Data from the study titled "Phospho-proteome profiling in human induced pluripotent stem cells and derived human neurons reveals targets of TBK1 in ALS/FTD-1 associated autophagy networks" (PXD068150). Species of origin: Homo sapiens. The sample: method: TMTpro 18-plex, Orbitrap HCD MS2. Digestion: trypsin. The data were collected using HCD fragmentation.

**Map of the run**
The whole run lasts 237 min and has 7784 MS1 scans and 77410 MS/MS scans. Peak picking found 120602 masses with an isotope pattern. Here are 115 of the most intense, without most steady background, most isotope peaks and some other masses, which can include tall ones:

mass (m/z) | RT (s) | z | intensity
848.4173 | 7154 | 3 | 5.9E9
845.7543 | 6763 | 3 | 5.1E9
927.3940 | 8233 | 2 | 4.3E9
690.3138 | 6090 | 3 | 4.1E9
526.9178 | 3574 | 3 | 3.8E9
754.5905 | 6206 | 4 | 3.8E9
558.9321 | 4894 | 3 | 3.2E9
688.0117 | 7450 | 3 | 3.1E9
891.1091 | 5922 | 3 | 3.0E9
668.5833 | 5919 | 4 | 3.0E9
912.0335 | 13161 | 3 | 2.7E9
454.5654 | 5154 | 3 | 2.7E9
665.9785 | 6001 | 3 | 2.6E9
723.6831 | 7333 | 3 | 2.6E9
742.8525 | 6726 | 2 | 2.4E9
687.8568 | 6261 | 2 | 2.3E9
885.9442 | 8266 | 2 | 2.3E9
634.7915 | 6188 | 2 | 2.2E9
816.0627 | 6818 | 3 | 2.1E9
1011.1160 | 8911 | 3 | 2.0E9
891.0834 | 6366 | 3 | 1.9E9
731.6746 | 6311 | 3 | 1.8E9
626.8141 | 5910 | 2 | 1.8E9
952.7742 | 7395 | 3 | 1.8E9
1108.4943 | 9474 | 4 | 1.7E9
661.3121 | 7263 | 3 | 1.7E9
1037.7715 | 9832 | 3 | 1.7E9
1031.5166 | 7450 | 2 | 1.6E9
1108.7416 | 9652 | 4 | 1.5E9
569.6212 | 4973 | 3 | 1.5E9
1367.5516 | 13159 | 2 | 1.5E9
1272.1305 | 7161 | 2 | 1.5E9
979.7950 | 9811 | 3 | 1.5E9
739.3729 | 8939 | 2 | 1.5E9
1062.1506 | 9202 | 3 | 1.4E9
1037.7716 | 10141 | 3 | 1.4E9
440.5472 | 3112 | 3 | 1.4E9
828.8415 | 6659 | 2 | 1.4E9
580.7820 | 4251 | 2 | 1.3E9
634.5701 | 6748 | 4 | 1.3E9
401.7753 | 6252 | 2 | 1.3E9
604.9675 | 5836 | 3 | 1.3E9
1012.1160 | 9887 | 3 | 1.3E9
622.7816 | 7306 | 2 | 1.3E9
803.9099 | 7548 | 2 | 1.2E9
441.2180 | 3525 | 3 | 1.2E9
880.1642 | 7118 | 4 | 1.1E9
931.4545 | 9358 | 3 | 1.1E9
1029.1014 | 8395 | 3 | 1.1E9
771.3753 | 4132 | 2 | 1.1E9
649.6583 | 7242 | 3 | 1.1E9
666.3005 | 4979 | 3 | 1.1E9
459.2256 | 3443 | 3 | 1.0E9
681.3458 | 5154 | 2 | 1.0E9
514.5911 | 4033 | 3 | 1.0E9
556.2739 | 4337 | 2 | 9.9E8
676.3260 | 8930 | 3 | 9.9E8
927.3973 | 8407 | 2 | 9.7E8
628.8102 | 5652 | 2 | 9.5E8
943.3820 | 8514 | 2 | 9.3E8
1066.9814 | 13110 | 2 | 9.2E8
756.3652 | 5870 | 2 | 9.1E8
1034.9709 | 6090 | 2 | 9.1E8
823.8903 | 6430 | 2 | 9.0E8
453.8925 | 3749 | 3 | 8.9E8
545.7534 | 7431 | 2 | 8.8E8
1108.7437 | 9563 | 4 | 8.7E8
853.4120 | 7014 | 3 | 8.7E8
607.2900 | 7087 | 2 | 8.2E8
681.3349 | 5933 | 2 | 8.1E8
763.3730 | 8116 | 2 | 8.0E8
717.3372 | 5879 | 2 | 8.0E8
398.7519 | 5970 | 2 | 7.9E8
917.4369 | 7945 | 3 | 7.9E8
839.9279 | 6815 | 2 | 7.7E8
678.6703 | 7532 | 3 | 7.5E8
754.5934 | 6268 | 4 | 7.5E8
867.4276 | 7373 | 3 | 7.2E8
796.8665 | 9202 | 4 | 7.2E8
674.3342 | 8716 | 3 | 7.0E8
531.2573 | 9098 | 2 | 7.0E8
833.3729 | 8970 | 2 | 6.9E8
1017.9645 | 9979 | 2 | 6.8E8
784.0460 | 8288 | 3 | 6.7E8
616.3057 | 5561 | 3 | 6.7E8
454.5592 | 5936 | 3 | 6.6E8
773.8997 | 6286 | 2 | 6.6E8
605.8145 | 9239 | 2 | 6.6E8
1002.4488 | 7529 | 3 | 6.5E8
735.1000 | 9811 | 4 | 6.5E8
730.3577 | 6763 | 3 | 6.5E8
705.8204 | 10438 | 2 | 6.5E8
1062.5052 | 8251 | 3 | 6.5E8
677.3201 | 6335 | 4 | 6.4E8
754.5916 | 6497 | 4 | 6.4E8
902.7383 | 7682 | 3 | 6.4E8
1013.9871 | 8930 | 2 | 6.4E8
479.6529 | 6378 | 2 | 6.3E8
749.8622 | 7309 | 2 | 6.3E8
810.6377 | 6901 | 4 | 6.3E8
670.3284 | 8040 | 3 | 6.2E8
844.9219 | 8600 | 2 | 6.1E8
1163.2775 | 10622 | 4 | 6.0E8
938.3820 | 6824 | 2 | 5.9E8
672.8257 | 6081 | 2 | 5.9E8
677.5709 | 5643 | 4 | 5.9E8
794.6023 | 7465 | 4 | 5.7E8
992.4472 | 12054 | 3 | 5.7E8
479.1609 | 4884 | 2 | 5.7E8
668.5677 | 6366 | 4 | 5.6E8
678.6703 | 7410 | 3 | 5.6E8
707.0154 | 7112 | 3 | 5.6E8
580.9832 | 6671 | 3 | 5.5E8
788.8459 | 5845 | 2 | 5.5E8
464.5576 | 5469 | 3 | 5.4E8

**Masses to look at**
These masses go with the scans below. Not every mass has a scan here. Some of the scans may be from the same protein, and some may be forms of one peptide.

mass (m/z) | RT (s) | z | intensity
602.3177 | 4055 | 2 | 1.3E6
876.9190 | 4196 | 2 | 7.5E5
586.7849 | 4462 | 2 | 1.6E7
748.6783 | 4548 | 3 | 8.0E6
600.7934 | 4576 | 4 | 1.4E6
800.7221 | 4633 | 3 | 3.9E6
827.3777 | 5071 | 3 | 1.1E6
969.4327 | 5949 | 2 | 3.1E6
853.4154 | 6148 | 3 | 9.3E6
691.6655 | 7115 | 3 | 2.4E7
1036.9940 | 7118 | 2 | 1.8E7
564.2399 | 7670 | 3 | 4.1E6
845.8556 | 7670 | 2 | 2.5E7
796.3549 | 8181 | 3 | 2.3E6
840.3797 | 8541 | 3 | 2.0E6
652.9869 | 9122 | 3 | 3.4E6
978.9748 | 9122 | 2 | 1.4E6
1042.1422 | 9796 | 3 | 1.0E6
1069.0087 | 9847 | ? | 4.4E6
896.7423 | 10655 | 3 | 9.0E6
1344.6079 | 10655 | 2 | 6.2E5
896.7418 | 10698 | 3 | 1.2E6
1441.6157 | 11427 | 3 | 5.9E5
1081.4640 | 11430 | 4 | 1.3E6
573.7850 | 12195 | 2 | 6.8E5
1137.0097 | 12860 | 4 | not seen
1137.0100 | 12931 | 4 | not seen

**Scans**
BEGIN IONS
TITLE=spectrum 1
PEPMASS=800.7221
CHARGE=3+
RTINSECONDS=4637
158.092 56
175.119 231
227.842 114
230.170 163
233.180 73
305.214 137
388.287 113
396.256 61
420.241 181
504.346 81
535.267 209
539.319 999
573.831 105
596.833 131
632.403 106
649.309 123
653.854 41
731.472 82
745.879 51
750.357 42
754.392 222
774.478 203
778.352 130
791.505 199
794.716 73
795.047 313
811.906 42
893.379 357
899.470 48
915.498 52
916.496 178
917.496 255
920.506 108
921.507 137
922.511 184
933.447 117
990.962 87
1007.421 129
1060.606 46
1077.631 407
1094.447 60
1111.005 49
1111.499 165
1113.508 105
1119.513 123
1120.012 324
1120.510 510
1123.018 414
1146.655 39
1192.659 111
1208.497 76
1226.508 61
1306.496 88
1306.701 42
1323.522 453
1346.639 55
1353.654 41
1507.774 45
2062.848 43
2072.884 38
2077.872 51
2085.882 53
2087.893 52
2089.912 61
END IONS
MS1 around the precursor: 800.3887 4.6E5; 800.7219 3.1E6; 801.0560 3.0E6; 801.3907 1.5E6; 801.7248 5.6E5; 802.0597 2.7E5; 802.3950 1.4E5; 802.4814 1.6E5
Proposed sequence: (tmtpro)-DDNEDNSNDGTQPSK(tmtpro)R
Estimated probability: 99%
Fragment ions: {"158.092": "y1-NH3", "175.119": "y1", "305.214": "cleaved tag", "396.256": "y4^2", "420.241": "b1", "535.267": "b2", "539.319": "y7^2", "596.833": "y8^2", "649.309": "b3", "653.854": "y9^2", "745.879": "y11-NH3^2", "750.357": "a4", "754.392": "y11^2", "774.478": "y4-NH3", "778.352": "b4", "791.505": "y4", "794.716": "parent-H2O^3", "795.047": "parent-NH3^3", "811.906": "y12^2", "893.379": "b5", "933.447": "y14^2", "990.962": "y15^2", "1007.421": "b6", "1060.606": "y7-NH3", "1077.631": "y7", "1094.447": "b7", "1192.659": "y8", "1208.497": "b8", "1306.496": "b9-NH3", "1306.701": "y9", "1323.522": "b9", "1507.774": "y11"}

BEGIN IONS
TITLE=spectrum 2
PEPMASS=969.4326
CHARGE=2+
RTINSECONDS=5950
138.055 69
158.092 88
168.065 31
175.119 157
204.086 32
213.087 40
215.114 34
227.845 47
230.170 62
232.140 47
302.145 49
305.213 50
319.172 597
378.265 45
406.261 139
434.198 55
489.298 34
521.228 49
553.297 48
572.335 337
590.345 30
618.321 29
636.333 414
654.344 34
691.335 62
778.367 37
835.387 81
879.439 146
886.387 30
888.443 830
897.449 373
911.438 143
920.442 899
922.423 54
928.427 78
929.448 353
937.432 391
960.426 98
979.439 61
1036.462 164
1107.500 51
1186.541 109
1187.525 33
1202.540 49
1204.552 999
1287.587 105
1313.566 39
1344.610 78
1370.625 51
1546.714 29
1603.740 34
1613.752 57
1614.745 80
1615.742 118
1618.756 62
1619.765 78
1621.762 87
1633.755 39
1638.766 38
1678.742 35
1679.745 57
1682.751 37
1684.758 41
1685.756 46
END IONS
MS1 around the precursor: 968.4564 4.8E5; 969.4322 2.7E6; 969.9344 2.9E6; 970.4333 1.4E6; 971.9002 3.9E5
Proposed sequence: (tmtpro)-TM(ox)T(ph)PAGGSGSGLSDSGR
Estimated probability: 99%
Fragment ions: {"158.092": "y1-NH3", "175.119": "y1", "215.114": "y2-NH3", "232.140": "y2", "302.145": "y3-NH3", "305.213": "cleaved tag", "319.172": "y3", "378.265": "a1", "406.261": "b1", "434.198": "y4", "489.298": "b2-CH4SO", "521.228": "y5", "553.297": "b2", "636.333": "b3-H3PO4", "691.335": "y7", "778.367": "y8", "835.387": "y9", "920.442": "parent-H3PO4^2", "922.423": "y10", "937.432": "parent-CH4SO^2", "960.426": "parent-H2O^2", "979.439": "y11", "1036.462": "y12", "1107.500": "y13", "1186.541": "y14-H2O", "1187.525": "y14-NH3", "1204.552": "y14", "1287.587": "y15-H3PO4"}

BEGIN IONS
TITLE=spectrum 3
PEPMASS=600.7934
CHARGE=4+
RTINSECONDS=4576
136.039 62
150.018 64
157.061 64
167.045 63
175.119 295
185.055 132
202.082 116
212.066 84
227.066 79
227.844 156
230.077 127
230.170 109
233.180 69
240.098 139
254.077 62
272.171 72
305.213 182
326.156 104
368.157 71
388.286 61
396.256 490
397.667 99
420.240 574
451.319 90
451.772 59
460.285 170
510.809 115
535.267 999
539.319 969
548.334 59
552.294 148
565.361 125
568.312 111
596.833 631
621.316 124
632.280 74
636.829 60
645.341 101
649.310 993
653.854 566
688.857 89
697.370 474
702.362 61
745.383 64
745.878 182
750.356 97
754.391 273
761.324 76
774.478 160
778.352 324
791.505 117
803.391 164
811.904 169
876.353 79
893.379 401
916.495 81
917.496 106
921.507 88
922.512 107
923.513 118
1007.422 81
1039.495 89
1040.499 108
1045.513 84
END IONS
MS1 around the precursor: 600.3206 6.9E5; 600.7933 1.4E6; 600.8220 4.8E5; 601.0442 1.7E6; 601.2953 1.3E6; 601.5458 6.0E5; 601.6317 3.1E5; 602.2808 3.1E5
Same neutral mass as scan 1, in a different charge state. Recurring here: that scan's y1, y4, y4^2, y7^2, y8^2, y9^2, y11^2 and y12^2.
Proposed sequence: (tmtpro)-DDNEDNSNDGTQPSK(tmtpro)R
Estimated probability: 99%
Fragment ions: {"175.119": "y1", "202.082": "NS internal", "230.077": "DN internal", "305.213": "cleaved tag", "396.256": "y4^2", "420.240": "b1", "451.772": "y5-NH3^2", "460.285": "y5^2", "510.809": "y6^2", "535.267": "b2", "539.319": "y7^2", "596.833": "y8^2", "621.316": "a3", "632.280": "b3-NH3", "645.341": "y9-NH3^2", "649.310": "b3", "653.854": "y9^2", "688.857": "y10-NH3^2", "697.370": "y10^2", "745.383": "y11-H2O^2", "745.878": "y11-NH3^2", "750.356": "a4", "754.391": "y11^2", "761.324": "b4-NH3", "774.478": "y4-NH3", "778.352": "b4", "791.505": "y4", "803.391": "y12-NH3^2", "811.904": "y12^2", "876.353": "b5-NH3", "893.379": "b5", "1007.422": "b6"}

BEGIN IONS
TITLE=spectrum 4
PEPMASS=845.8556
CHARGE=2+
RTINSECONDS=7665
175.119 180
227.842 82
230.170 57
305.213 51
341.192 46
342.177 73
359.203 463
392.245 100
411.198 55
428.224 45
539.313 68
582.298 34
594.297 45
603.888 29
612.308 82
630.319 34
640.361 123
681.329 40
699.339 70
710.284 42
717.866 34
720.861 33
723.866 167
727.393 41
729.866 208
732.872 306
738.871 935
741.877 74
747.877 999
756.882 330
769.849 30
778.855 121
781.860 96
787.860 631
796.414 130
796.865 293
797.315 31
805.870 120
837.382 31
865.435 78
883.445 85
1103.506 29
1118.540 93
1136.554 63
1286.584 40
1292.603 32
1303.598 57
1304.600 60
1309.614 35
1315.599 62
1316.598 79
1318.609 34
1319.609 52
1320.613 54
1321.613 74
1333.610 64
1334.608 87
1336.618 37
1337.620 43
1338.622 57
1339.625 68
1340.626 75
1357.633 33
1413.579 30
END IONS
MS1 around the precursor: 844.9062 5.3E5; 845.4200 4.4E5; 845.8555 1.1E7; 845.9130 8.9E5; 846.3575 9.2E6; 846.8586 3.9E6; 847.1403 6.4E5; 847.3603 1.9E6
Proposed sequence: (tmtpro)-SFTSS(ph)SPSS(ph)PSR
Estimated probability: 95%
Fragment ions: {"175.119": "y1", "305.213": "cleaved tag", "341.192": "y3-H2O", "342.177": "y3-NH3", "359.203": "y3", "392.245": "b1", "428.224": "y4-H3PO4", "539.313": "b2", "612.308": "y6-H3PO4", "640.361": "b3", "699.339": "y7-H3PO4", "710.284": "y6", "727.393": "b4", "796.414": "b5-H3PO4", "796.865": "parent-H3PO4^2", "797.315": "y7", "883.445": "b6-H3PO4"}

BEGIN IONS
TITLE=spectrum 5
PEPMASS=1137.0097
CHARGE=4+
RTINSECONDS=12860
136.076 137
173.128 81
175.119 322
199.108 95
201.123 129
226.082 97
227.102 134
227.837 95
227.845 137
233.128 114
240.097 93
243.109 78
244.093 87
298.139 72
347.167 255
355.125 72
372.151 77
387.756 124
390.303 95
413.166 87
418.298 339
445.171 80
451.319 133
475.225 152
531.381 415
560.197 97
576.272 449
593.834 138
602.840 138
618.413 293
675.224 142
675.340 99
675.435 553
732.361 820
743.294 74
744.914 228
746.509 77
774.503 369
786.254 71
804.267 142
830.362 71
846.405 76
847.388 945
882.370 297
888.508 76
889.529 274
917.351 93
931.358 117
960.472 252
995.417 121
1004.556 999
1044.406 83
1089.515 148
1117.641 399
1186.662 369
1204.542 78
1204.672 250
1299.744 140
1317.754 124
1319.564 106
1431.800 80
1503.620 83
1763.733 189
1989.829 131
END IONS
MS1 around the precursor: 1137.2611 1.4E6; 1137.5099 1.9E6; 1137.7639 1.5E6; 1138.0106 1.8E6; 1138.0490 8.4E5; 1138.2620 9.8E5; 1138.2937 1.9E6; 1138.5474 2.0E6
Proposed sequence: (tmtpro)-LLSGVDDISINGVENQDQQEPEPYS(ph)DDDEINGVTQGDR
Estimated probability: 75%
Close rivals: (tmtpro)-LLSGVDDISINGVENQDQQEPEPY(ph)SDDDEINGVTQGDR - 15%
Localization is not certain.
Fragment ions under the best match: {"136.076": "imm. Y", "173.128": "LS-CO internal", "175.119": "y1", "199.108": "EP-CO internal", "201.123": "LS internal", "226.082": "EN-H2O internal", "227.102": "EP internal", "243.109": "NQ internal", "244.093": "EN internal", "347.167": "y3", "372.151": "ENQ internal", "390.303": "a1", "418.298": "b1", "475.225": "y4", "531.381": "b2", "576.272": "y5", "618.413": "b3", "675.340": "y6", "675.435": "b4", "732.361": "y7", "746.509": "a5", "774.503": "b5", "846.405": "y8", "889.529": "b6", "1004.556": "b7", "1117.641": "b8", "1186.662": "b9-H2O", "1204.672": "b9", "1299.744": "b10-H2O", "1317.754": "b10", "1431.800": "b11"}

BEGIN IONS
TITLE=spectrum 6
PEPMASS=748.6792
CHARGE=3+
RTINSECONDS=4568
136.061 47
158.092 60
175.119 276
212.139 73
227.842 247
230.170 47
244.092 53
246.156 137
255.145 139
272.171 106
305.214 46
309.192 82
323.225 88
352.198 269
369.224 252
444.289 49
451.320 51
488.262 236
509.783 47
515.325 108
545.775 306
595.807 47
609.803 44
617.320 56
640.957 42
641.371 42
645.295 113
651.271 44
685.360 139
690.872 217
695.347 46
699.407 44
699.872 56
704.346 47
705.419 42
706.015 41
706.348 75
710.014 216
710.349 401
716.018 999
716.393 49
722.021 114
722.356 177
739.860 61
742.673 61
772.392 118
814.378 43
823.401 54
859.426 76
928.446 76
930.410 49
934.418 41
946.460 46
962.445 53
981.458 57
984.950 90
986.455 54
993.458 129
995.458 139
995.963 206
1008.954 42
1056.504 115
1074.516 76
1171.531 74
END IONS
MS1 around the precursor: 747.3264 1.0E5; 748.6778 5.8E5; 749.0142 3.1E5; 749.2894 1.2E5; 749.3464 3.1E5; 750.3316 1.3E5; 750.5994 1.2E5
Proposed sequence: (tmtpro)-RAPSSGDDQS(ph)SSSTQPPR
Estimated probability: 90%
Close rivals: (tmtpro)-RAPSSGDDQSS(ph)SSTQPPR - 5%
Localization is not certain.
Fragment ions under the best match: {"158.092": "y1-NH3", "175.119": "y1", "244.092": "DQ internal", "255.145": "y2-NH3", "272.171": "y2", "305.214": "cleaved tag", "352.198": "y3-NH3", "369.224": "y3", "488.262": "b7^2", "515.325": "b2-NH3", "545.775": "b8^2", "609.803": "b9^2", "685.360": "y6", "699.407": "b4-NH3", "716.018": "parent-H3PO4^3", "742.673": "parent-H2O^3", "772.392": "y7", "859.426": "y8", "928.446": "y9-H3PO4", "1056.504": "y10-H3PO4", "1171.531": "y11-H3PO4"}

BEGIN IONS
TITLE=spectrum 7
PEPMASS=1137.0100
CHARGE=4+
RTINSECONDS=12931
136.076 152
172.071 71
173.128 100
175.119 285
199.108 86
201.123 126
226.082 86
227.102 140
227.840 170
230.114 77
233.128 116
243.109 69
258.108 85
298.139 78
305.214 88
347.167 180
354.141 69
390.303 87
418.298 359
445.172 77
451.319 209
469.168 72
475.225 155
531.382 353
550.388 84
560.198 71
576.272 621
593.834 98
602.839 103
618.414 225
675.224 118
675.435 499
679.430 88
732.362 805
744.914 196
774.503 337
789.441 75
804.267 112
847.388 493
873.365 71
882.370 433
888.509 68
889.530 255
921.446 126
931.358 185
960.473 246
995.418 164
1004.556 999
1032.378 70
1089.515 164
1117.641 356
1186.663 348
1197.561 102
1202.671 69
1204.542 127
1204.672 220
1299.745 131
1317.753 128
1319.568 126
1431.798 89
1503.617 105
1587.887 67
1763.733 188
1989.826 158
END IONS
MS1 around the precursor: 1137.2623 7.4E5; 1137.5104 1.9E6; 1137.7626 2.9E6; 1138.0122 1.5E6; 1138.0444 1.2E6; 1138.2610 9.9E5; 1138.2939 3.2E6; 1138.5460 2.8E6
Proposed sequence: (tmtpro)-LLSGVDDISINGVENQDQQEPEPYS(ph)DDDEINGVTQGDR
Estimated probability: 65%
Close rivals: (tmtpro)-LLSGVDDISINGVENQDQQEPEPY(ph)SDDDEINGVTQGDR - 25%
Localization is not certain.
Fragment ions under the best match: {"136.076": "imm. Y", "172.071": "NG internal", "173.128": "LS-CO internal", "175.119": "y1", "199.108": "EP-CO internal", "201.123": "LS internal", "227.102": "EP internal", "230.114": "TQ internal", "243.109": "NQ internal", "258.108": "QE internal", "305.214": "cleaved tag", "347.167": "y3", "390.303": "a1", "418.298": "b1", "475.225": "y4", "531.382": "b2", "576.272": "y5", "618.414": "b3", "675.435": "b4", "732.362": "y7", "774.503": "b5", "889.530": "b6", "1004.556": "b7", "1117.641": "b8", "1186.663": "b9-H2O", "1204.672": "b9", "1299.745": "b10-H2O", "1317.753": "b10", "1431.798": "b11", "1587.887": "b13"}

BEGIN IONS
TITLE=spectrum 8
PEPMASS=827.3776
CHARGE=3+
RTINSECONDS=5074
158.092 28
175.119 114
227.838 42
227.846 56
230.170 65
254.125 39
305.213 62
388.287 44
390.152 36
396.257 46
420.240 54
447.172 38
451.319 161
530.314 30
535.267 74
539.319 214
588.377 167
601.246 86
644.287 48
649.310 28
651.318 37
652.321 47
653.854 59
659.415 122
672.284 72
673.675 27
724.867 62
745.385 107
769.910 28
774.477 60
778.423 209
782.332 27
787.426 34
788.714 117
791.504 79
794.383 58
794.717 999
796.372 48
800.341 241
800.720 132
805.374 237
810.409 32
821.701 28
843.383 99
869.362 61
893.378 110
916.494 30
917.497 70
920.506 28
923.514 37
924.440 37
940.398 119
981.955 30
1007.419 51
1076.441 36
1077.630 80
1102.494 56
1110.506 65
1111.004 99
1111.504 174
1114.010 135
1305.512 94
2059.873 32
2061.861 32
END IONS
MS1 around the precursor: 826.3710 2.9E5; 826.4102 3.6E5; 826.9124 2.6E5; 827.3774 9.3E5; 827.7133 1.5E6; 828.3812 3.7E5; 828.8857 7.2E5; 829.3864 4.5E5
Against scan 3, the neutral mass is about 79.97 Da heavier. Shared peaks include scan 3's b3, b5, b6, y1, y4, y4^2, y7^2 and y9^2.
Proposed sequence: (tmtpro)-DDNEDNS(ph)NDGTQPSK(tmtpro)R
Estimated probability: 99%
Fragment ions: {"158.092": "y1-NH3", "175.119": "y1", "305.213": "cleaved tag", "396.257": "y4^2", "420.240": "b1", "530.314": "y7-H2O^2", "535.267": "b2", "539.319": "y7^2", "649.310": "b3", "653.854": "y9^2", "745.385": "y11-H3PO4^2", "774.477": "y4-NH3", "791.504": "y4", "794.717": "parent-H3PO4^3", "821.701": "parent-NH3^3", "893.378": "b5", "924.440": "y14-H3PO4^2", "981.955": "y15-H3PO4^2", "1007.419": "b6", "1076.441": "b7-H3PO4", "1077.630": "y7", "1305.512": "b9-H3PO4"}

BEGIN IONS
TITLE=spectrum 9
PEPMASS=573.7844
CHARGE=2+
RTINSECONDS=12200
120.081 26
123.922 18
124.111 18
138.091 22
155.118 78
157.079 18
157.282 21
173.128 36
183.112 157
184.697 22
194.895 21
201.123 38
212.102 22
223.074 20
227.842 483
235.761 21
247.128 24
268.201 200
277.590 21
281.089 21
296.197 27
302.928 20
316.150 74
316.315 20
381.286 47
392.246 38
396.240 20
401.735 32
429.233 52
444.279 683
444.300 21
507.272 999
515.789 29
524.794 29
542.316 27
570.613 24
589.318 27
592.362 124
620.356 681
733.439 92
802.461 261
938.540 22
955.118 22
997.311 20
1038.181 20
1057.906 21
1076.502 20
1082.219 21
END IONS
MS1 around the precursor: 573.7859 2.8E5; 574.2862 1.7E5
Proposed sequence: (tmtpro)-SDIIS(ph)LD
Estimated probability: 70%
Fragment ions: {"247.128": "y2", "281.089": "IS(ph) internal", "316.150": "y3-H3PO4", "392.246": "b1", "429.233": "y4-H3PO4", "507.272": "b2", "524.794": "parent-H3PO4^2", "542.316": "y5-H3PO4", "592.362": "a3", "620.356": "b3", "733.439": "b4", "802.461": "b5-H3PO4"}

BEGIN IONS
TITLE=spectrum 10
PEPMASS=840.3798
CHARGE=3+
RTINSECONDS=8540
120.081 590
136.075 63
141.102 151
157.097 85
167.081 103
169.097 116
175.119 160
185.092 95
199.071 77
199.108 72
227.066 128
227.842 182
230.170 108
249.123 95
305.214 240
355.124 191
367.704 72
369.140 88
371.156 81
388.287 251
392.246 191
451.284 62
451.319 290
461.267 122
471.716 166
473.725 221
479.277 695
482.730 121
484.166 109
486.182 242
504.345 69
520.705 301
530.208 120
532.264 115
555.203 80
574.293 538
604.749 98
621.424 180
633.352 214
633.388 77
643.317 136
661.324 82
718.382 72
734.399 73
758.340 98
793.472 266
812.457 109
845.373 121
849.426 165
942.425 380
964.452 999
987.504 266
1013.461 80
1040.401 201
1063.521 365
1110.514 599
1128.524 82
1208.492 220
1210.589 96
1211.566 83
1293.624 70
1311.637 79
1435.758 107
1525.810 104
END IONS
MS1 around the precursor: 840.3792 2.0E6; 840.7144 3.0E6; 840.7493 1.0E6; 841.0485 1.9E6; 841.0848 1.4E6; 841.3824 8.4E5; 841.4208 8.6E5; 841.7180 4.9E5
Proposed sequence: (tmtpro)-SSPGTDDVFTPAPSDS(ph)PSSQR
Estimated probability: 95%
Fragment ions: {"120.081": "imm. F", "141.102": "PA-CO internal", "157.097": "SP-CO internal", "167.081": "SP-H2O internal", "169.097": "PA internal", "175.119": "y1", "185.092": "SP internal", "199.108": "TP internal", "249.123": "FT internal", "305.214": "cleaved tag", "371.156": "PGTD internal", "392.246": "b1", "451.284": "a2", "461.267": "b2-H2O", "471.716": "y9-H3PO4^2", "479.277": "b2", "486.182": "PGTDD internal", "520.705": "y9^2", "574.293": "y5", "604.749": "y11^2", "633.352": "b4", "643.317": "y6-H3PO4", "734.399": "b5", "758.340": "y7-H3PO4", "845.373": "y8-H3PO4", "849.426": "b6", "942.425": "y9-H3PO4", "964.452": "b7", "1013.461": "y10-H3PO4", "1040.401": "y9", "1063.521": "b8", "1110.514": "y11-H3PO4", "1208.492": "y11", "1210.589": "b9", "1211.566": "y12-H3PO4", "1293.624": "b10-H2O", "1311.637": "b10"}

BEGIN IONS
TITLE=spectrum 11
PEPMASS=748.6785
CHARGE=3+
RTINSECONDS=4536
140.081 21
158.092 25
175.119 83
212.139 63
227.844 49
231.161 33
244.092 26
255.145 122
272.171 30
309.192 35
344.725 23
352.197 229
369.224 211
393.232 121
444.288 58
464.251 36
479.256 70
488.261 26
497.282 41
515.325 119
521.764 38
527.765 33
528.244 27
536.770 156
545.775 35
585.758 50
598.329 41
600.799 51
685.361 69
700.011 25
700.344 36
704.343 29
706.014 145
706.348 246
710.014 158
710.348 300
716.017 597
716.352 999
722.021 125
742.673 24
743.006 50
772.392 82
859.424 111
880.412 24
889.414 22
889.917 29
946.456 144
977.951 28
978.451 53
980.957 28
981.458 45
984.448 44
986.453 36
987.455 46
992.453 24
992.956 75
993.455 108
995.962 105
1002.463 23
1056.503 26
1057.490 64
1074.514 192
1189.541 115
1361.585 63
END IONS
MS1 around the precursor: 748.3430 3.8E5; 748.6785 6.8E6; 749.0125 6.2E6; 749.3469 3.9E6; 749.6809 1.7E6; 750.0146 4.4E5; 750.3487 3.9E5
Same precursor as scan 6. A modification may sit on another residue here, which would move the fragments between the two sites. The peaks in common include scan 6's y1, y2, y3, y6, y7 and y8.
Proposed sequence: (tmtpro)-RAPSS(ph)GDDQSSSSTQPPR
Estimated probability: 75%
Close rivals: (tmtpro)-RAPS(ph)SGDDQSSSSTQPPR - 20%
Localization is not certain.
Fragment ions under the best match: {"158.092": "y1-NH3", "175.119": "y1", "231.161": "b1^2", "244.092": "DQ internal", "255.145": "y2-NH3", "272.171": "y2", "352.197": "y3-NH3", "369.224": "y3", "393.232": "b5-H3PO4^2", "479.256": "b7-H3PO4^2", "497.282": "y4", "515.325": "b2-NH3", "528.244": "b7^2", "536.770": "b8-H3PO4^2", "585.758": "b8^2", "598.329": "y5", "600.799": "b9-H3PO4^2", "685.361": "y6", "716.017": "parent-H3PO4^3", "716.352": "parent-H3PO4^3 isotope", "742.673": "parent-H2O^3", "743.006": "parent-NH3^3", "772.392": "y7", "859.424": "y8", "889.414": "b15-H3PO4^2", "889.917": "b15-H3PO4^2 isotope", "946.456": "y9", "1056.503": "y10-H2O", "1057.490": "y10-NH3", "1074.514": "y10", "1189.541": "y11", "1361.585": "y13"}

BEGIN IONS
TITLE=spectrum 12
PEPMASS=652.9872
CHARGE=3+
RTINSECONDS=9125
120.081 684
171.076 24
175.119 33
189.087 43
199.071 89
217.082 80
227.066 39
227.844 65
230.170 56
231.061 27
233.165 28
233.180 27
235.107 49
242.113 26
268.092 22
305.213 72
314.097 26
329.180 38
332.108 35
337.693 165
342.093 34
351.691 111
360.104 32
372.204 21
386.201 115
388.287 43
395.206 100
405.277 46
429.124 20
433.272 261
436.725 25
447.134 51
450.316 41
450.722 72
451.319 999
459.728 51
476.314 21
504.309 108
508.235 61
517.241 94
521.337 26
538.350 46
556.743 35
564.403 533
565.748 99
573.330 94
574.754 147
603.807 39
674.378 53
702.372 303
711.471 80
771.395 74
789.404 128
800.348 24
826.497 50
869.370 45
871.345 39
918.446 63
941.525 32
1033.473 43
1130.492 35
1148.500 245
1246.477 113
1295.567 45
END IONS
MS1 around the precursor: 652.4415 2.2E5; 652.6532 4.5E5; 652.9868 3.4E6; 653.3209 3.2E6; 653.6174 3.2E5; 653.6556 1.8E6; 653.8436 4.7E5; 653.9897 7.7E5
Proposed sequence: (tmtpro)-QAS(ph)ESEDDFIK(tmtpro)
Estimated probability: 99%
Fragment ions: {"120.081": "imm. F", "189.087": "ES-CO internal", "199.071": "ES-H2O internal", "217.082": "ES internal", "231.061": "DD internal", "305.213": "cleaved tag", "314.097": "SED-H2O internal", "332.108": "SED internal", "342.093": "EDD-H2O internal", "360.104": "EDD internal", "405.277": "a1", "433.272": "b1", "447.134": "SEDD internal", "451.319": "y1", "476.314": "a2", "504.309": "b2", "564.403": "y2", "573.330": "b3-H3PO4", "702.372": "b4-H3PO4", "711.471": "y3", "789.404": "b5-H3PO4", "800.348": "b4", "826.497": "y4", "869.370": "b5-H2O", "918.446": "b6-H3PO4", "941.525": "y5", "1033.473": "b7-H3PO4", "1148.500": "b8-H3PO4", "1246.477": "b8", "1295.567": "b9-H3PO4"}

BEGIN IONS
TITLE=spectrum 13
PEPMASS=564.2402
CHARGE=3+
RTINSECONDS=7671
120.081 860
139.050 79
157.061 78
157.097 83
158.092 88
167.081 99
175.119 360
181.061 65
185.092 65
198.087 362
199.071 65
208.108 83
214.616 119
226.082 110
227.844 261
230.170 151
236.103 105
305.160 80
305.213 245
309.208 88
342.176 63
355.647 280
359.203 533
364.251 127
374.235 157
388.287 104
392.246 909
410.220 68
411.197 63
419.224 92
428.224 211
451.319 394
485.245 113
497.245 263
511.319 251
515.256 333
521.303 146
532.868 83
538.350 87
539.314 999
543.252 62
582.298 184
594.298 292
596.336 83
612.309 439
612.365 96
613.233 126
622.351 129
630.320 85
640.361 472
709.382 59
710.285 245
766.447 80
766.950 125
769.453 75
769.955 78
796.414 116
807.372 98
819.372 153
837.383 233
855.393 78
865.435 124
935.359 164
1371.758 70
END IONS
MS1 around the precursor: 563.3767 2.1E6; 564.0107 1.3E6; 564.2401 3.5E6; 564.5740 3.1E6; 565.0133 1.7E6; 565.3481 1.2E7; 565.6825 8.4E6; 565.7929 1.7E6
Same neutral mass as scan 4, at another charge and at about the same time. A modification may sit on another residue here, which would move the fragments between the two sites. Shared peaks include that scan's b1, b2, b3, y1, y3 and y6.
Proposed sequence: (tmtpro)-SFTSSS(ph)PSS(ph)PSR
Estimated probability: 60%
Close rivals: (tmtpro)-SFTS(ph)SSPSS(ph)PSR - 20%; (tmtpro)-SFTSS(ph)SPSS(ph)PSR - 15%
Localization is not certain.
Fragment ions under the best match: {"120.081": "imm. F", "157.097": "PS-CO internal", "158.092": "y1-NH3", "167.081": "PS-H2O internal", "175.119": "y1", "185.092": "PS internal", "214.616": "y4-H3PO4^2", "305.213": "cleaved tag", "342.176": "y3-NH3", "355.647": "y6^2", "359.203": "y3", "364.251": "a1", "392.246": "b1", "428.224": "y4-H3PO4", "511.319": "a2", "515.256": "y5-H3PO4", "521.303": "b2-H2O", "539.314": "b2", "612.309": "y6-H3PO4", "612.365": "a3", "613.233": "y5", "622.351": "b3-H2O", "640.361": "b3", "709.382": "b4-H2O", "710.285": "y6", "796.414": "b5-H2O"}

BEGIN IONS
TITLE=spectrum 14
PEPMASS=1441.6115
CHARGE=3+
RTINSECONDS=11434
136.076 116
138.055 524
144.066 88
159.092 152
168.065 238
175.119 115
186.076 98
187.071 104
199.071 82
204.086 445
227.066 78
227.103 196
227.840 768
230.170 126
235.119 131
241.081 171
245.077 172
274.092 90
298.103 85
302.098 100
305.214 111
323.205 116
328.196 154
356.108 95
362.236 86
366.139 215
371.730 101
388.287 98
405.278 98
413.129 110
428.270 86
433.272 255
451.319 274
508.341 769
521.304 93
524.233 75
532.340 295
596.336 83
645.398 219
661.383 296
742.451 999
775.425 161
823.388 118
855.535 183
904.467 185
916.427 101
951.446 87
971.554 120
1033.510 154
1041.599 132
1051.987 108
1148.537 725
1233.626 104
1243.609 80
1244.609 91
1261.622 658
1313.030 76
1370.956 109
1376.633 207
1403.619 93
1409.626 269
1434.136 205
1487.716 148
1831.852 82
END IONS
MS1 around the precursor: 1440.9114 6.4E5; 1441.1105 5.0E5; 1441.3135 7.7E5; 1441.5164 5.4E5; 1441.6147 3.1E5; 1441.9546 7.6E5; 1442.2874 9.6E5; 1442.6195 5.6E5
Proposed sequence: (tmtpro)-GAVENEEDLPELS(ph)DS(ph)GDEAAWEDEDDADLPHGK(tmtpro)
Estimated probability: 99%
Fragment ions: {"159.092": "imm. W", "187.071": "DA internal", "227.066": "ED-H2O internal", "227.103": "PE internal", "235.119": "PH internal", "245.077": "ED internal", "302.098": "GDE internal", "305.214": "cleaved tag", "323.205": "y3^2", "362.236": "b1", "371.730": "y4^2", "405.278": "a2", "428.270": "y5^2", "433.272": "b2", "451.319": "y1", "508.341": "y2", "521.304": "y7^2", "532.340": "b3", "645.398": "y3", "661.383": "b4", "742.451": "y4", "775.425": "b5", "855.535": "y5", "904.467": "b6", "951.446": "y14^2", "1033.510": "b7", "1041.599": "y7", "1148.537": "b8", "1233.626": "a9", "1243.609": "b9-H2O", "1244.609": "b9-H2O isotope", "1261.622": "b9", "1313.030": "y21-H3PO4^2", "1487.716": "b11"}

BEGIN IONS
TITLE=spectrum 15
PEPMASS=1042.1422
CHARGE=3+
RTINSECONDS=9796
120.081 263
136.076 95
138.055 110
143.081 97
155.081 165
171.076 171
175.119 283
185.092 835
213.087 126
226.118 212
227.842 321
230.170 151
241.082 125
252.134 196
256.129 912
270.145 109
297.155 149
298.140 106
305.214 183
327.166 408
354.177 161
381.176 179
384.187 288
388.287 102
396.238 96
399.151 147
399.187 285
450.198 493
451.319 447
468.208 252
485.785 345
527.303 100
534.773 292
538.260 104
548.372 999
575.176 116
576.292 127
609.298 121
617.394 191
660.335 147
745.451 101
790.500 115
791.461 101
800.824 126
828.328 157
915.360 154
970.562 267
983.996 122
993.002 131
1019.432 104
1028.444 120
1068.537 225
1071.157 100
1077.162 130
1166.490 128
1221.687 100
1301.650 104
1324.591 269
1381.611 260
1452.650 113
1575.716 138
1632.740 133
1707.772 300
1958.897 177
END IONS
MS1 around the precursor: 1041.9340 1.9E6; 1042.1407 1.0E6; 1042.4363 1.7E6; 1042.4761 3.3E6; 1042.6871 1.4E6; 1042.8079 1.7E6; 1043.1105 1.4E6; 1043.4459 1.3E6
Proposed sequence: (ac)-AAAAGPGAALSPRPC(cam)DSDPAT(ph)PGAQS(ph)PK(tmtpro)
Estimated probability: 98%
Fragment ions: {"143.081": "AA internal", "155.081": "GP internal", "185.092": "b2", "213.087": "DP internal", "226.118": "AGP internal", "256.129": "b3", "297.155": "AAGP internal", "305.214": "cleaved tag", "327.166": "b4", "354.177": "PGAQ internal", "384.187": "b5", "451.319": "y1", "485.785": "y7-H3PO4^2", "534.773": "y7^2", "538.260": "b7", "548.372": "y2", "575.176": "PC(cam)DSD internal", "576.292": "y8-H3PO4^2", "609.298": "b8", "617.394": "y3-H3PO4", "660.335": "y10-H3PO4^2", "745.451": "y4-H3PO4", "970.562": "y7-H3PO4", "1068.537": "y7", "1575.716": "b17-NH3", "1707.772": "b18", "1958.897": "b21-H3PO4"}

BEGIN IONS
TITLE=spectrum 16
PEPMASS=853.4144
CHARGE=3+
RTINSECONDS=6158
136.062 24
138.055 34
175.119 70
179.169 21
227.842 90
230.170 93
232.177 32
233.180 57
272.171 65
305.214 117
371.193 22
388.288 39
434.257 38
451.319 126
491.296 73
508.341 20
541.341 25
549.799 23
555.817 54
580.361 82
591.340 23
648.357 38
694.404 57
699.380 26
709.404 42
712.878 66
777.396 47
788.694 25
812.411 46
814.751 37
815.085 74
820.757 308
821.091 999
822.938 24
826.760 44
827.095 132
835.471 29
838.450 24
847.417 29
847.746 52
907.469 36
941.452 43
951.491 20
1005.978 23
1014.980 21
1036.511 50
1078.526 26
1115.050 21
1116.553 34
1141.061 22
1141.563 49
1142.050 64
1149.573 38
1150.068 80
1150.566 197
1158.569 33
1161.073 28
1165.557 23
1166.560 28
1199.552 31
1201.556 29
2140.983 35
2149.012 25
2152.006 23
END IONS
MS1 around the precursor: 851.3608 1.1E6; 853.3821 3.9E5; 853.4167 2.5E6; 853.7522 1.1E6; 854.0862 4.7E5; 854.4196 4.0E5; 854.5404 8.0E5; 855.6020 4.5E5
Proposed sequence: (tmtpro)-EK(tmtpro)DEANEES(ph)EEEK(tmtpro)
Estimated probability: 99%
Fragment ions: {"305.214": "cleaved tag", "434.257": "b1", "451.319": "y1", "491.296": "b3^2", "555.817": "b4^2", "580.361": "y2", "591.340": "b5^2", "648.357": "b6^2", "709.404": "y3", "712.878": "b7^2", "777.396": "b8^2", "820.757": "parent-H3PO4^3", "838.450": "y4", "847.417": "parent-H2O^3", "847.746": "parent-NH3^3", "907.469": "y5-H3PO4", "1036.511": "y6-H3PO4", "1165.557": "y7-H3PO4", "1166.560": "y7-H3PO4 isotope"}

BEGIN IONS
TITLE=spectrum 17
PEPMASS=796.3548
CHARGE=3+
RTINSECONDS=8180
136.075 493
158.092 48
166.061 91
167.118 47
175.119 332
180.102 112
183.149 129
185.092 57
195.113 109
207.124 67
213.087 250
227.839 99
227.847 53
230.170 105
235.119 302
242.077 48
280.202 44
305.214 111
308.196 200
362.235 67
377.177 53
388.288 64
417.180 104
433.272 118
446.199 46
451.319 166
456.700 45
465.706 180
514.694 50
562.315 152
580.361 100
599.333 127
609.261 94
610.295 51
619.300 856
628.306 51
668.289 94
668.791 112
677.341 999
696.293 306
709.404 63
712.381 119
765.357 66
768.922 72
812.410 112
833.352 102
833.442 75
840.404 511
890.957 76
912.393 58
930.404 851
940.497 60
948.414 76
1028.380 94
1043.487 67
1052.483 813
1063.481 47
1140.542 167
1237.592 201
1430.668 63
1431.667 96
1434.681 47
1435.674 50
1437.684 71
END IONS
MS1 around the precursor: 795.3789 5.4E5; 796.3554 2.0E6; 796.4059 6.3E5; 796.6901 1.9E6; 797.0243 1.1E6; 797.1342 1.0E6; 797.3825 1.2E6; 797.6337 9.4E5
Proposed sequence: (tmtpro)-GAEDYPDPPIPHSYS(ph)SDR
Estimated probability: 90%
Close rivals: (tmtpro)-GAEDYPDPPIPHSYSS(ph)DR - 5%
Localization is not certain.
Fragment ions under the best match: {"136.075": "imm. Y", "158.092": "y1-NH3", "167.118": "PP-CO internal", "175.119": "y1", "185.092": "PD-CO internal", "195.113": "PP internal", "207.124": "PH-CO internal", "213.087": "PD internal", "235.119": "PH internal", "305.214": "cleaved tag", "308.196": "PPI internal", "362.235": "b1", "377.177": "y3", "417.180": "y7-H3PO4^2", "433.272": "b2", "446.199": "y4-H3PO4", "465.706": "y8-H3PO4^2", "514.694": "y8^2", "562.315": "b3", "609.261": "y5-H3PO4", "619.300": "y11-H3PO4^2", "668.289": "y11^2", "668.791": "y11^2 isotope", "677.341": "b4", "696.293": "y6-H3PO4", "812.410": "a5", "833.352": "y7-H3PO4", "840.404": "b5", "930.404": "y8-H3PO4", "1028.380": "y8", "1043.487": "y9-H3PO4", "1052.483": "b7", "1140.542": "y10-H3PO4", "1237.592": "y11-H3PO4"}

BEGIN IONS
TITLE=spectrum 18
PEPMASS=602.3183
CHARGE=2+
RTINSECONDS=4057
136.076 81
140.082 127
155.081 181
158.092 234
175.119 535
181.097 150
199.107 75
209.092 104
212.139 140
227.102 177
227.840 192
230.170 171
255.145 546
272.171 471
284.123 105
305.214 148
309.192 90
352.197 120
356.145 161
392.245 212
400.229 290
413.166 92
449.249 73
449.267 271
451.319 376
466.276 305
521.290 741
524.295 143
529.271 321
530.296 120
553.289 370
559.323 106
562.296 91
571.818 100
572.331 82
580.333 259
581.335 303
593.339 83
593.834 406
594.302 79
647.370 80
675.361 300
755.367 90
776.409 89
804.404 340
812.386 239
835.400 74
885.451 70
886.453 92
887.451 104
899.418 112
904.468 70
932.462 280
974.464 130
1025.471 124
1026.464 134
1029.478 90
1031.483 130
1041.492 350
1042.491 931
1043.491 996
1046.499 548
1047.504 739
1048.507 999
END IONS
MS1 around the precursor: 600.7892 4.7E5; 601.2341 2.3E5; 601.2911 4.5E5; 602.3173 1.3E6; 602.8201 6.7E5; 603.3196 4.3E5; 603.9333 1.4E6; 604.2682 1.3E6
Proposed sequence: (tmtpro)-SGPEEQPR
Estimated probability: 99%
Fragment ions: {"158.092": "y1-NH3", "175.119": "y1", "255.145": "y2-NH3", "272.171": "y2", "284.123": "GPE internal", "305.214": "cleaved tag", "356.145": "PEE internal", "392.245": "b1", "400.229": "y3", "413.166": "GPEE internal", "449.267": "b2", "529.271": "y4", "647.370": "a4", "675.361": "b4", "755.367": "y6", "776.409": "a5", "804.404": "b5", "812.386": "y7", "904.468": "a6", "932.462": "b6"}

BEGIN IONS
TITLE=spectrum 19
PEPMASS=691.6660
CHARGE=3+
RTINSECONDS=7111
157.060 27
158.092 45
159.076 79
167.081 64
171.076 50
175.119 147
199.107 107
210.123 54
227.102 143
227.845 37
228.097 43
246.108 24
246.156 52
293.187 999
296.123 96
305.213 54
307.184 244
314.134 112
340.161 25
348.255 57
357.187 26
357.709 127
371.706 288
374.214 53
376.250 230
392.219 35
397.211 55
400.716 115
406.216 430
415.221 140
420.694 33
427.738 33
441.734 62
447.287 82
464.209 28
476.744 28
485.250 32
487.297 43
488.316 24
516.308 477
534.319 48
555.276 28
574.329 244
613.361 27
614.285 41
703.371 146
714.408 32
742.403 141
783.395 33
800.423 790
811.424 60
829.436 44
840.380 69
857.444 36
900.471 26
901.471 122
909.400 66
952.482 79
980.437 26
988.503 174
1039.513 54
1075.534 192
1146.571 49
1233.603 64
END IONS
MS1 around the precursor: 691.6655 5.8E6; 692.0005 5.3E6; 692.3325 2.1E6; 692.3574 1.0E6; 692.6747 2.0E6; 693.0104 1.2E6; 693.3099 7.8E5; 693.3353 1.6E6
Proposed sequence: (tmtpro)-AAS(ph)PESASSTPESLQAR
Estimated probability: 99%
Fragment ions: {"158.092": "y1-NH3", "159.076": "SA internal", "175.119": "y1", "199.107": "TP internal", "227.102": "PE internal", "228.097": "SAS-H2O internal", "246.108": "SAS internal", "246.156": "y2", "296.123": "PES-H2O internal", "305.213": "cleaved tag", "314.134": "PES internal", "348.255": "a1", "357.187": "y3-NH3", "374.214": "y3", "376.250": "b1", "400.716": "y7^2", "447.287": "b2", "487.297": "y4", "516.308": "b3-H3PO4", "555.276": "PESLQ internal", "574.329": "y5", "613.361": "b4-H3PO4", "614.285": "b3", "703.371": "y6", "742.403": "b5-H3PO4", "783.395": "y7-NH3", "800.423": "y7", "829.436": "b6-H3PO4", "840.380": "b5", "900.471": "b7-H3PO4", "901.471": "y8", "909.400": "b6-H2O", "980.437": "b7-H2O", "988.503": "y9", "1075.534": "y10", "1146.571": "y11", "1233.603": "y12"}

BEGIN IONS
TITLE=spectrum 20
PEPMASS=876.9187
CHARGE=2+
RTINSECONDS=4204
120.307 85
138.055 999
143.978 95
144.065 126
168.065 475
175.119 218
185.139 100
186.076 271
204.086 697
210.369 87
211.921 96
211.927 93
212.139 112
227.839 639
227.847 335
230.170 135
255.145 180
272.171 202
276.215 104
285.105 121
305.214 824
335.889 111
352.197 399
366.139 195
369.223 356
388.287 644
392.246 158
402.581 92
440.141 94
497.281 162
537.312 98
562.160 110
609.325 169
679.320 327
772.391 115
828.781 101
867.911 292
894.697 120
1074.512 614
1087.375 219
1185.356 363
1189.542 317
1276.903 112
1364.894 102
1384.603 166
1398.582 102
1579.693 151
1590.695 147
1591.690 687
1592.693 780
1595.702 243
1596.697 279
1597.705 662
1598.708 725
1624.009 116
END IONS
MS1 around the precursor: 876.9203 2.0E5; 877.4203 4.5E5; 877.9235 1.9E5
Compared with scan 6, this peptide measures about 491.19 Da lighter. Recurring here: scan 6's y1, y2, y3 and y7.
Proposed sequence: (tmtpro)-SGDDQSSSSTQPPR
Estimated probability: 99%
Fragment ions: {"175.119": "y1", "255.145": "y2-NH3", "272.171": "y2", "305.214": "cleaved tag", "352.197": "y3-NH3", "369.223": "y3", "392.246": "b1", "497.281": "y4", "679.320": "b4", "772.391": "y7", "867.911": "parent-H2O^2", "1074.512": "y10", "1189.542": "y11", "1384.603": "b11"}

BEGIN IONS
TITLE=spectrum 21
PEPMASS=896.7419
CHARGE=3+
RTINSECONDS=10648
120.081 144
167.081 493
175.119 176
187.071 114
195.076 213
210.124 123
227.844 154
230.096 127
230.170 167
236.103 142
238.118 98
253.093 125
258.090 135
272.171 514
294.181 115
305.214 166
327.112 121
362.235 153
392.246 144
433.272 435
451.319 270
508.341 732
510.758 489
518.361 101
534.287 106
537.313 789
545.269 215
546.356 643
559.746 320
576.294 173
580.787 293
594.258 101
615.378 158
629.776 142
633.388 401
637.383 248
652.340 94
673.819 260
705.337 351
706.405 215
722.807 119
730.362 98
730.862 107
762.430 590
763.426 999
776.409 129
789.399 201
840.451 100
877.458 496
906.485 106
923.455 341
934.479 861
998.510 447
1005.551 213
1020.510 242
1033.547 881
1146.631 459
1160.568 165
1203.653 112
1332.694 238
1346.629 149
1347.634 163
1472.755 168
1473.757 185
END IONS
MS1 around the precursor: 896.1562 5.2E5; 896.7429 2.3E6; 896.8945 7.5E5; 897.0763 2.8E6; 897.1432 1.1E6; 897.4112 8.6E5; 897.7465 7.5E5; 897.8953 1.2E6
Proposed sequence: (tmtpro)-GALSEN(deam)GVIGEAS(ph)PC(cam)GS(ph)EGK(tmtpro)
Estimated probability: 90%
Fragment ions: {"187.071": "GE internal", "230.096": "PC(cam)-CO internal", "258.090": "PC(cam) internal", "305.214": "cleaved tag", "362.235": "b1", "433.272": "b2", "451.319": "y1", "508.341": "y2", "510.758": "y7-H3PO4^2", "518.361": "a3", "546.356": "b3", "559.746": "y7^2", "594.258": "y8-H3PO4^2", "615.378": "b4-H2O", "629.776": "y9-H3PO4^2", "633.388": "b4", "637.383": "y3", "706.405": "y4-H3PO4", "722.807": "y11-H3PO4^2", "762.430": "b5", "763.426": "y5-H3PO4", "877.458": "b6", "906.485": "a7", "923.455": "y6-H3PO4", "934.479": "b7", "1005.551": "a8", "1020.510": "y7-H3PO4", "1033.547": "b8", "1146.631": "b9", "1203.653": "b10", "1332.694": "b11", "1472.755": "b13-H3PO4", "1473.757": "b13-H3PO4 isotope"}

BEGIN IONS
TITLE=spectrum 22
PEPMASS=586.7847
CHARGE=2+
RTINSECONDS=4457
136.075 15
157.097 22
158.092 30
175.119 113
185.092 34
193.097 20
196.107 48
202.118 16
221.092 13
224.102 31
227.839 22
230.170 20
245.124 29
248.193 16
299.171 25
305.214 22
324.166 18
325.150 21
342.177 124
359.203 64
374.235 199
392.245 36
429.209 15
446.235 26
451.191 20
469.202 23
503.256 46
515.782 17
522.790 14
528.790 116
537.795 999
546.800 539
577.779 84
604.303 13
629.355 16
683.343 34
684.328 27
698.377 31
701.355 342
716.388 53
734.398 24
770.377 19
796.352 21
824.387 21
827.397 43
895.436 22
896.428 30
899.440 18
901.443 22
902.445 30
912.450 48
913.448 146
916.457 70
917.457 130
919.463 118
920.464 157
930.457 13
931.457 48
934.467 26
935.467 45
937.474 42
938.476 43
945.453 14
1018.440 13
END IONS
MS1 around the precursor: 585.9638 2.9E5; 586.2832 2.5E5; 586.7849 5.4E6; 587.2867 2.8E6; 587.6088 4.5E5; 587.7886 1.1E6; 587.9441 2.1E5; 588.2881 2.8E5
Proposed sequence: (tmtpro)-S(ph)PTGSPSR
Estimated probability: 99%
Fragment ions: {"157.097": "SP-CO internal", "158.092": "y1-NH3", "175.119": "y1", "185.092": "SP internal", "245.124": "y2-NH3", "305.214": "cleaved tag", "342.177": "y3-NH3", "359.203": "y3", "429.209": "y4-NH3", "446.235": "y4", "503.256": "y5", "537.795": "parent-H3PO4^2", "577.779": "parent-H2O^2", "604.303": "y6", "629.355": "b4-H3PO4", "683.343": "y7-H2O", "684.328": "y7-NH3", "701.355": "y7", "716.388": "b5-H3PO4", "796.352": "b5-H2O"}

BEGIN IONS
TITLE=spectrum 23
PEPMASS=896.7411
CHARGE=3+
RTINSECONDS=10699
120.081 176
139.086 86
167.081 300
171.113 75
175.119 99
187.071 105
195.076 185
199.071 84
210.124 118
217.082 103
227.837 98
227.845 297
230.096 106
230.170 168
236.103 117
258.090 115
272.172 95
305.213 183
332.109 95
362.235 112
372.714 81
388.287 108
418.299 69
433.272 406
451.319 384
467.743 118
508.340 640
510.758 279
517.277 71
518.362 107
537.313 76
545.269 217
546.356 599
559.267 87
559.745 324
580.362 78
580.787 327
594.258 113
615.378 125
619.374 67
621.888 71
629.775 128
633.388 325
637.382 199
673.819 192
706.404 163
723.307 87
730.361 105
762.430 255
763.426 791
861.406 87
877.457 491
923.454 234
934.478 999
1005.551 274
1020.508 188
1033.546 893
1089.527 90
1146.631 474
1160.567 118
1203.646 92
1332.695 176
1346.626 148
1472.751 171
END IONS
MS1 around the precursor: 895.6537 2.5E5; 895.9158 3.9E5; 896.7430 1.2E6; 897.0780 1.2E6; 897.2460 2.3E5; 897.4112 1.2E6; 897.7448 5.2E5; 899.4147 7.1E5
The same precursor as scan 21. Recurring here: scan 21's b8, b9, b10, b11, y1, y2, y3 and y7^2.
Proposed sequence: (tmtpro)-GALSEN(deam)GVIGEAS(ph)PC(cam)GS(ph)EGK(tmtpro)
Estimated probability: 90%
Fragment ions: {"171.113": "IG internal", "187.071": "GE internal", "199.071": "SE-H2O internal", "217.082": "SE internal", "230.096": "PC(cam)-CO internal", "258.090": "PC(cam) internal", "305.213": "cleaved tag", "332.109": "SEN(deam) internal", "362.235": "b1", "433.272": "b2", "451.319": "y1", "508.340": "y2", "510.758": "y7-H3PO4^2", "518.362": "a3", "546.356": "b3", "559.745": "y7^2", "594.258": "y8-H3PO4^2", "615.378": "b4-H2O", "619.374": "y3-H2O", "629.775": "y9-H3PO4^2", "633.388": "b4", "637.382": "y3", "706.404": "y4-H3PO4", "762.430": "b5", "763.426": "y5-H3PO4", "861.406": "y5", "877.457": "b6", "923.454": "y6-H3PO4", "934.478": "b7", "1005.551": "a8", "1020.508": "y7-H3PO4", "1033.546": "b8", "1146.631": "b9", "1203.646": "b10", "1332.695": "b11", "1472.751": "b13-H3PO4"}

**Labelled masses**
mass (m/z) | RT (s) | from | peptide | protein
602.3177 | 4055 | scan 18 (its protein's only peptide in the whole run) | (tmtpro)-SGPEEQPR | DMAC2 (rests on one peptide)
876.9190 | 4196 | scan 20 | (tmtpro)-SGDDQSSSSTQPPR | CECR2
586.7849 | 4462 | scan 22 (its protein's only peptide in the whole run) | (tmtpro)-S(ph)PTGSPSR | BCL9L (rests on one peptide)
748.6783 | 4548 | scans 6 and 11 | (tmtpro)-RAPSSGDDQS(ph)SSSTQPPR (site uncertain) | CECR2
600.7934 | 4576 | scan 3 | (tmtpro)-DDNEDNSNDGTQPSK(tmtpro)R | PHF10
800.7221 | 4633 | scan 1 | (tmtpro)-DDNEDNSNDGTQPSK(tmtpro)R | PHF10
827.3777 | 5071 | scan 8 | (tmtpro)-DDNEDNS(ph)NDGTQPSK(tmtpro)R | PHF10
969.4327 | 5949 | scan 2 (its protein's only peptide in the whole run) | (tmtpro)-TM(ox)T(ph)PAGGSGSGLSDSGR | LZTS3 (rests on one peptide)
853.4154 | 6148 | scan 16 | (tmtpro)-EK(tmtpro)DEANEES(ph)EEEK(tmtpro) | FAM161A
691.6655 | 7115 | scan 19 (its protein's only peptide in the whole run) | (tmtpro)-AAS(ph)PESASSTPESLQAR | CENPT (rests on one peptide)
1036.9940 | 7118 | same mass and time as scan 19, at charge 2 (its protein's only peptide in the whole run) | (tmtpro)-AAS(ph)PESASSTPESLQAR | CENPT (rests on one peptide)
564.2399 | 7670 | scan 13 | (tmtpro)-SFTSSS(ph)PSS(ph)PSR (site uncertain) | SORBS2
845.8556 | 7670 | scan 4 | (tmtpro)-SFTSS(ph)SPSS(ph)PSR | SORBS2
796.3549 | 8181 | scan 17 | (tmtpro)-GAEDYPDPPIPHSYS(ph)SDR (site uncertain) | SORBS2
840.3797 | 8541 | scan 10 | (tmtpro)-SSPGTDDVFTPAPSDS(ph)PSSQR | SLC9A1
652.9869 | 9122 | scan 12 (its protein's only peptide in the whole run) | (tmtpro)-QAS(ph)ESEDDFIK(tmtpro) | UBN1 (rests on one peptide)
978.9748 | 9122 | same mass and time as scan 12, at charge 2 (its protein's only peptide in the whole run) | (tmtpro)-QAS(ph)ESEDDFIK(tmtpro) | UBN1 (rests on one peptide)
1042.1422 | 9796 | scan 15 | (ac)-AAAAGPGAALSPRPC(cam)DSDPAT(ph)PGAQS(ph)PK(tmtpro) | PHF10
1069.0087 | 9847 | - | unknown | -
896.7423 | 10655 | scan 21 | (tmtpro)-GALSEN(deam)GVIGEAS(ph)PC(cam)GS(ph)EGK(tmtpro) | CECR2
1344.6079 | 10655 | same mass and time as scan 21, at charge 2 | (tmtpro)-GALSEN(deam)GVIGEAS(ph)PC(cam)GS(ph)EGK(tmtpro) | CECR2
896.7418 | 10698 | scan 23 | (tmtpro)-GALSEN(deam)GVIGEAS(ph)PC(cam)GS(ph)EGK(tmtpro) | CECR2
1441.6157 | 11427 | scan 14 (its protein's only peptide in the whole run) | (tmtpro)-GAVENEEDLPELS(ph)DS(ph)GDEAAWEDEDDADLPHGK(tmtpro) | PRMT3 (rests on one peptide)
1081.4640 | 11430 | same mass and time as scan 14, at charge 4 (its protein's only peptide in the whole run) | (tmtpro)-GAVENEEDLPELS(ph)DS(ph)GDEAAWEDEDDADLPHGK(tmtpro) | PRMT3 (rests on one peptide)
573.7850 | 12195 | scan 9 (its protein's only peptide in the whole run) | (tmtpro)-SDIIS(ph)LD (uncertain) | PIAS3, if the peptide is right (rests on one peptide)
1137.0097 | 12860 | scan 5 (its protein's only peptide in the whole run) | (tmtpro)-LLSGVDDISINGVENQDQQEPEPYS(ph)DDDEINGVTQGDR (site uncertain) | CDC14B (rests on one peptide)
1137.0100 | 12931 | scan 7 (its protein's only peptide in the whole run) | (tmtpro)-LLSGVDDISINGVENQDQQEPEPYS(ph)DDDEINGVTQGDR (site uncertain) | CDC14B (rests on one peptide)

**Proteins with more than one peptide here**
- Scans 1, 3, 8 and 15: 2 peptides of PHD finger protein 10 (PHF10, Q8WUB8). These scans cover residues 2-45 of its 498 residues.
- Scans 4, 13 and 17: 2 peptides of Sorbin and SH3 domain-containing protein 2 (SORBS2, O94875). These scans cover residues 294-305 and 1003-1020 of its 1100 residues.
- Scans 6, 11, 20, 21 and 23: 3 peptides of Chromatin remodeling regulator CECR2 (CECR2, Q9BXF3). These scans cover residues 602-619 and 1070-1089 of its 1484 residues.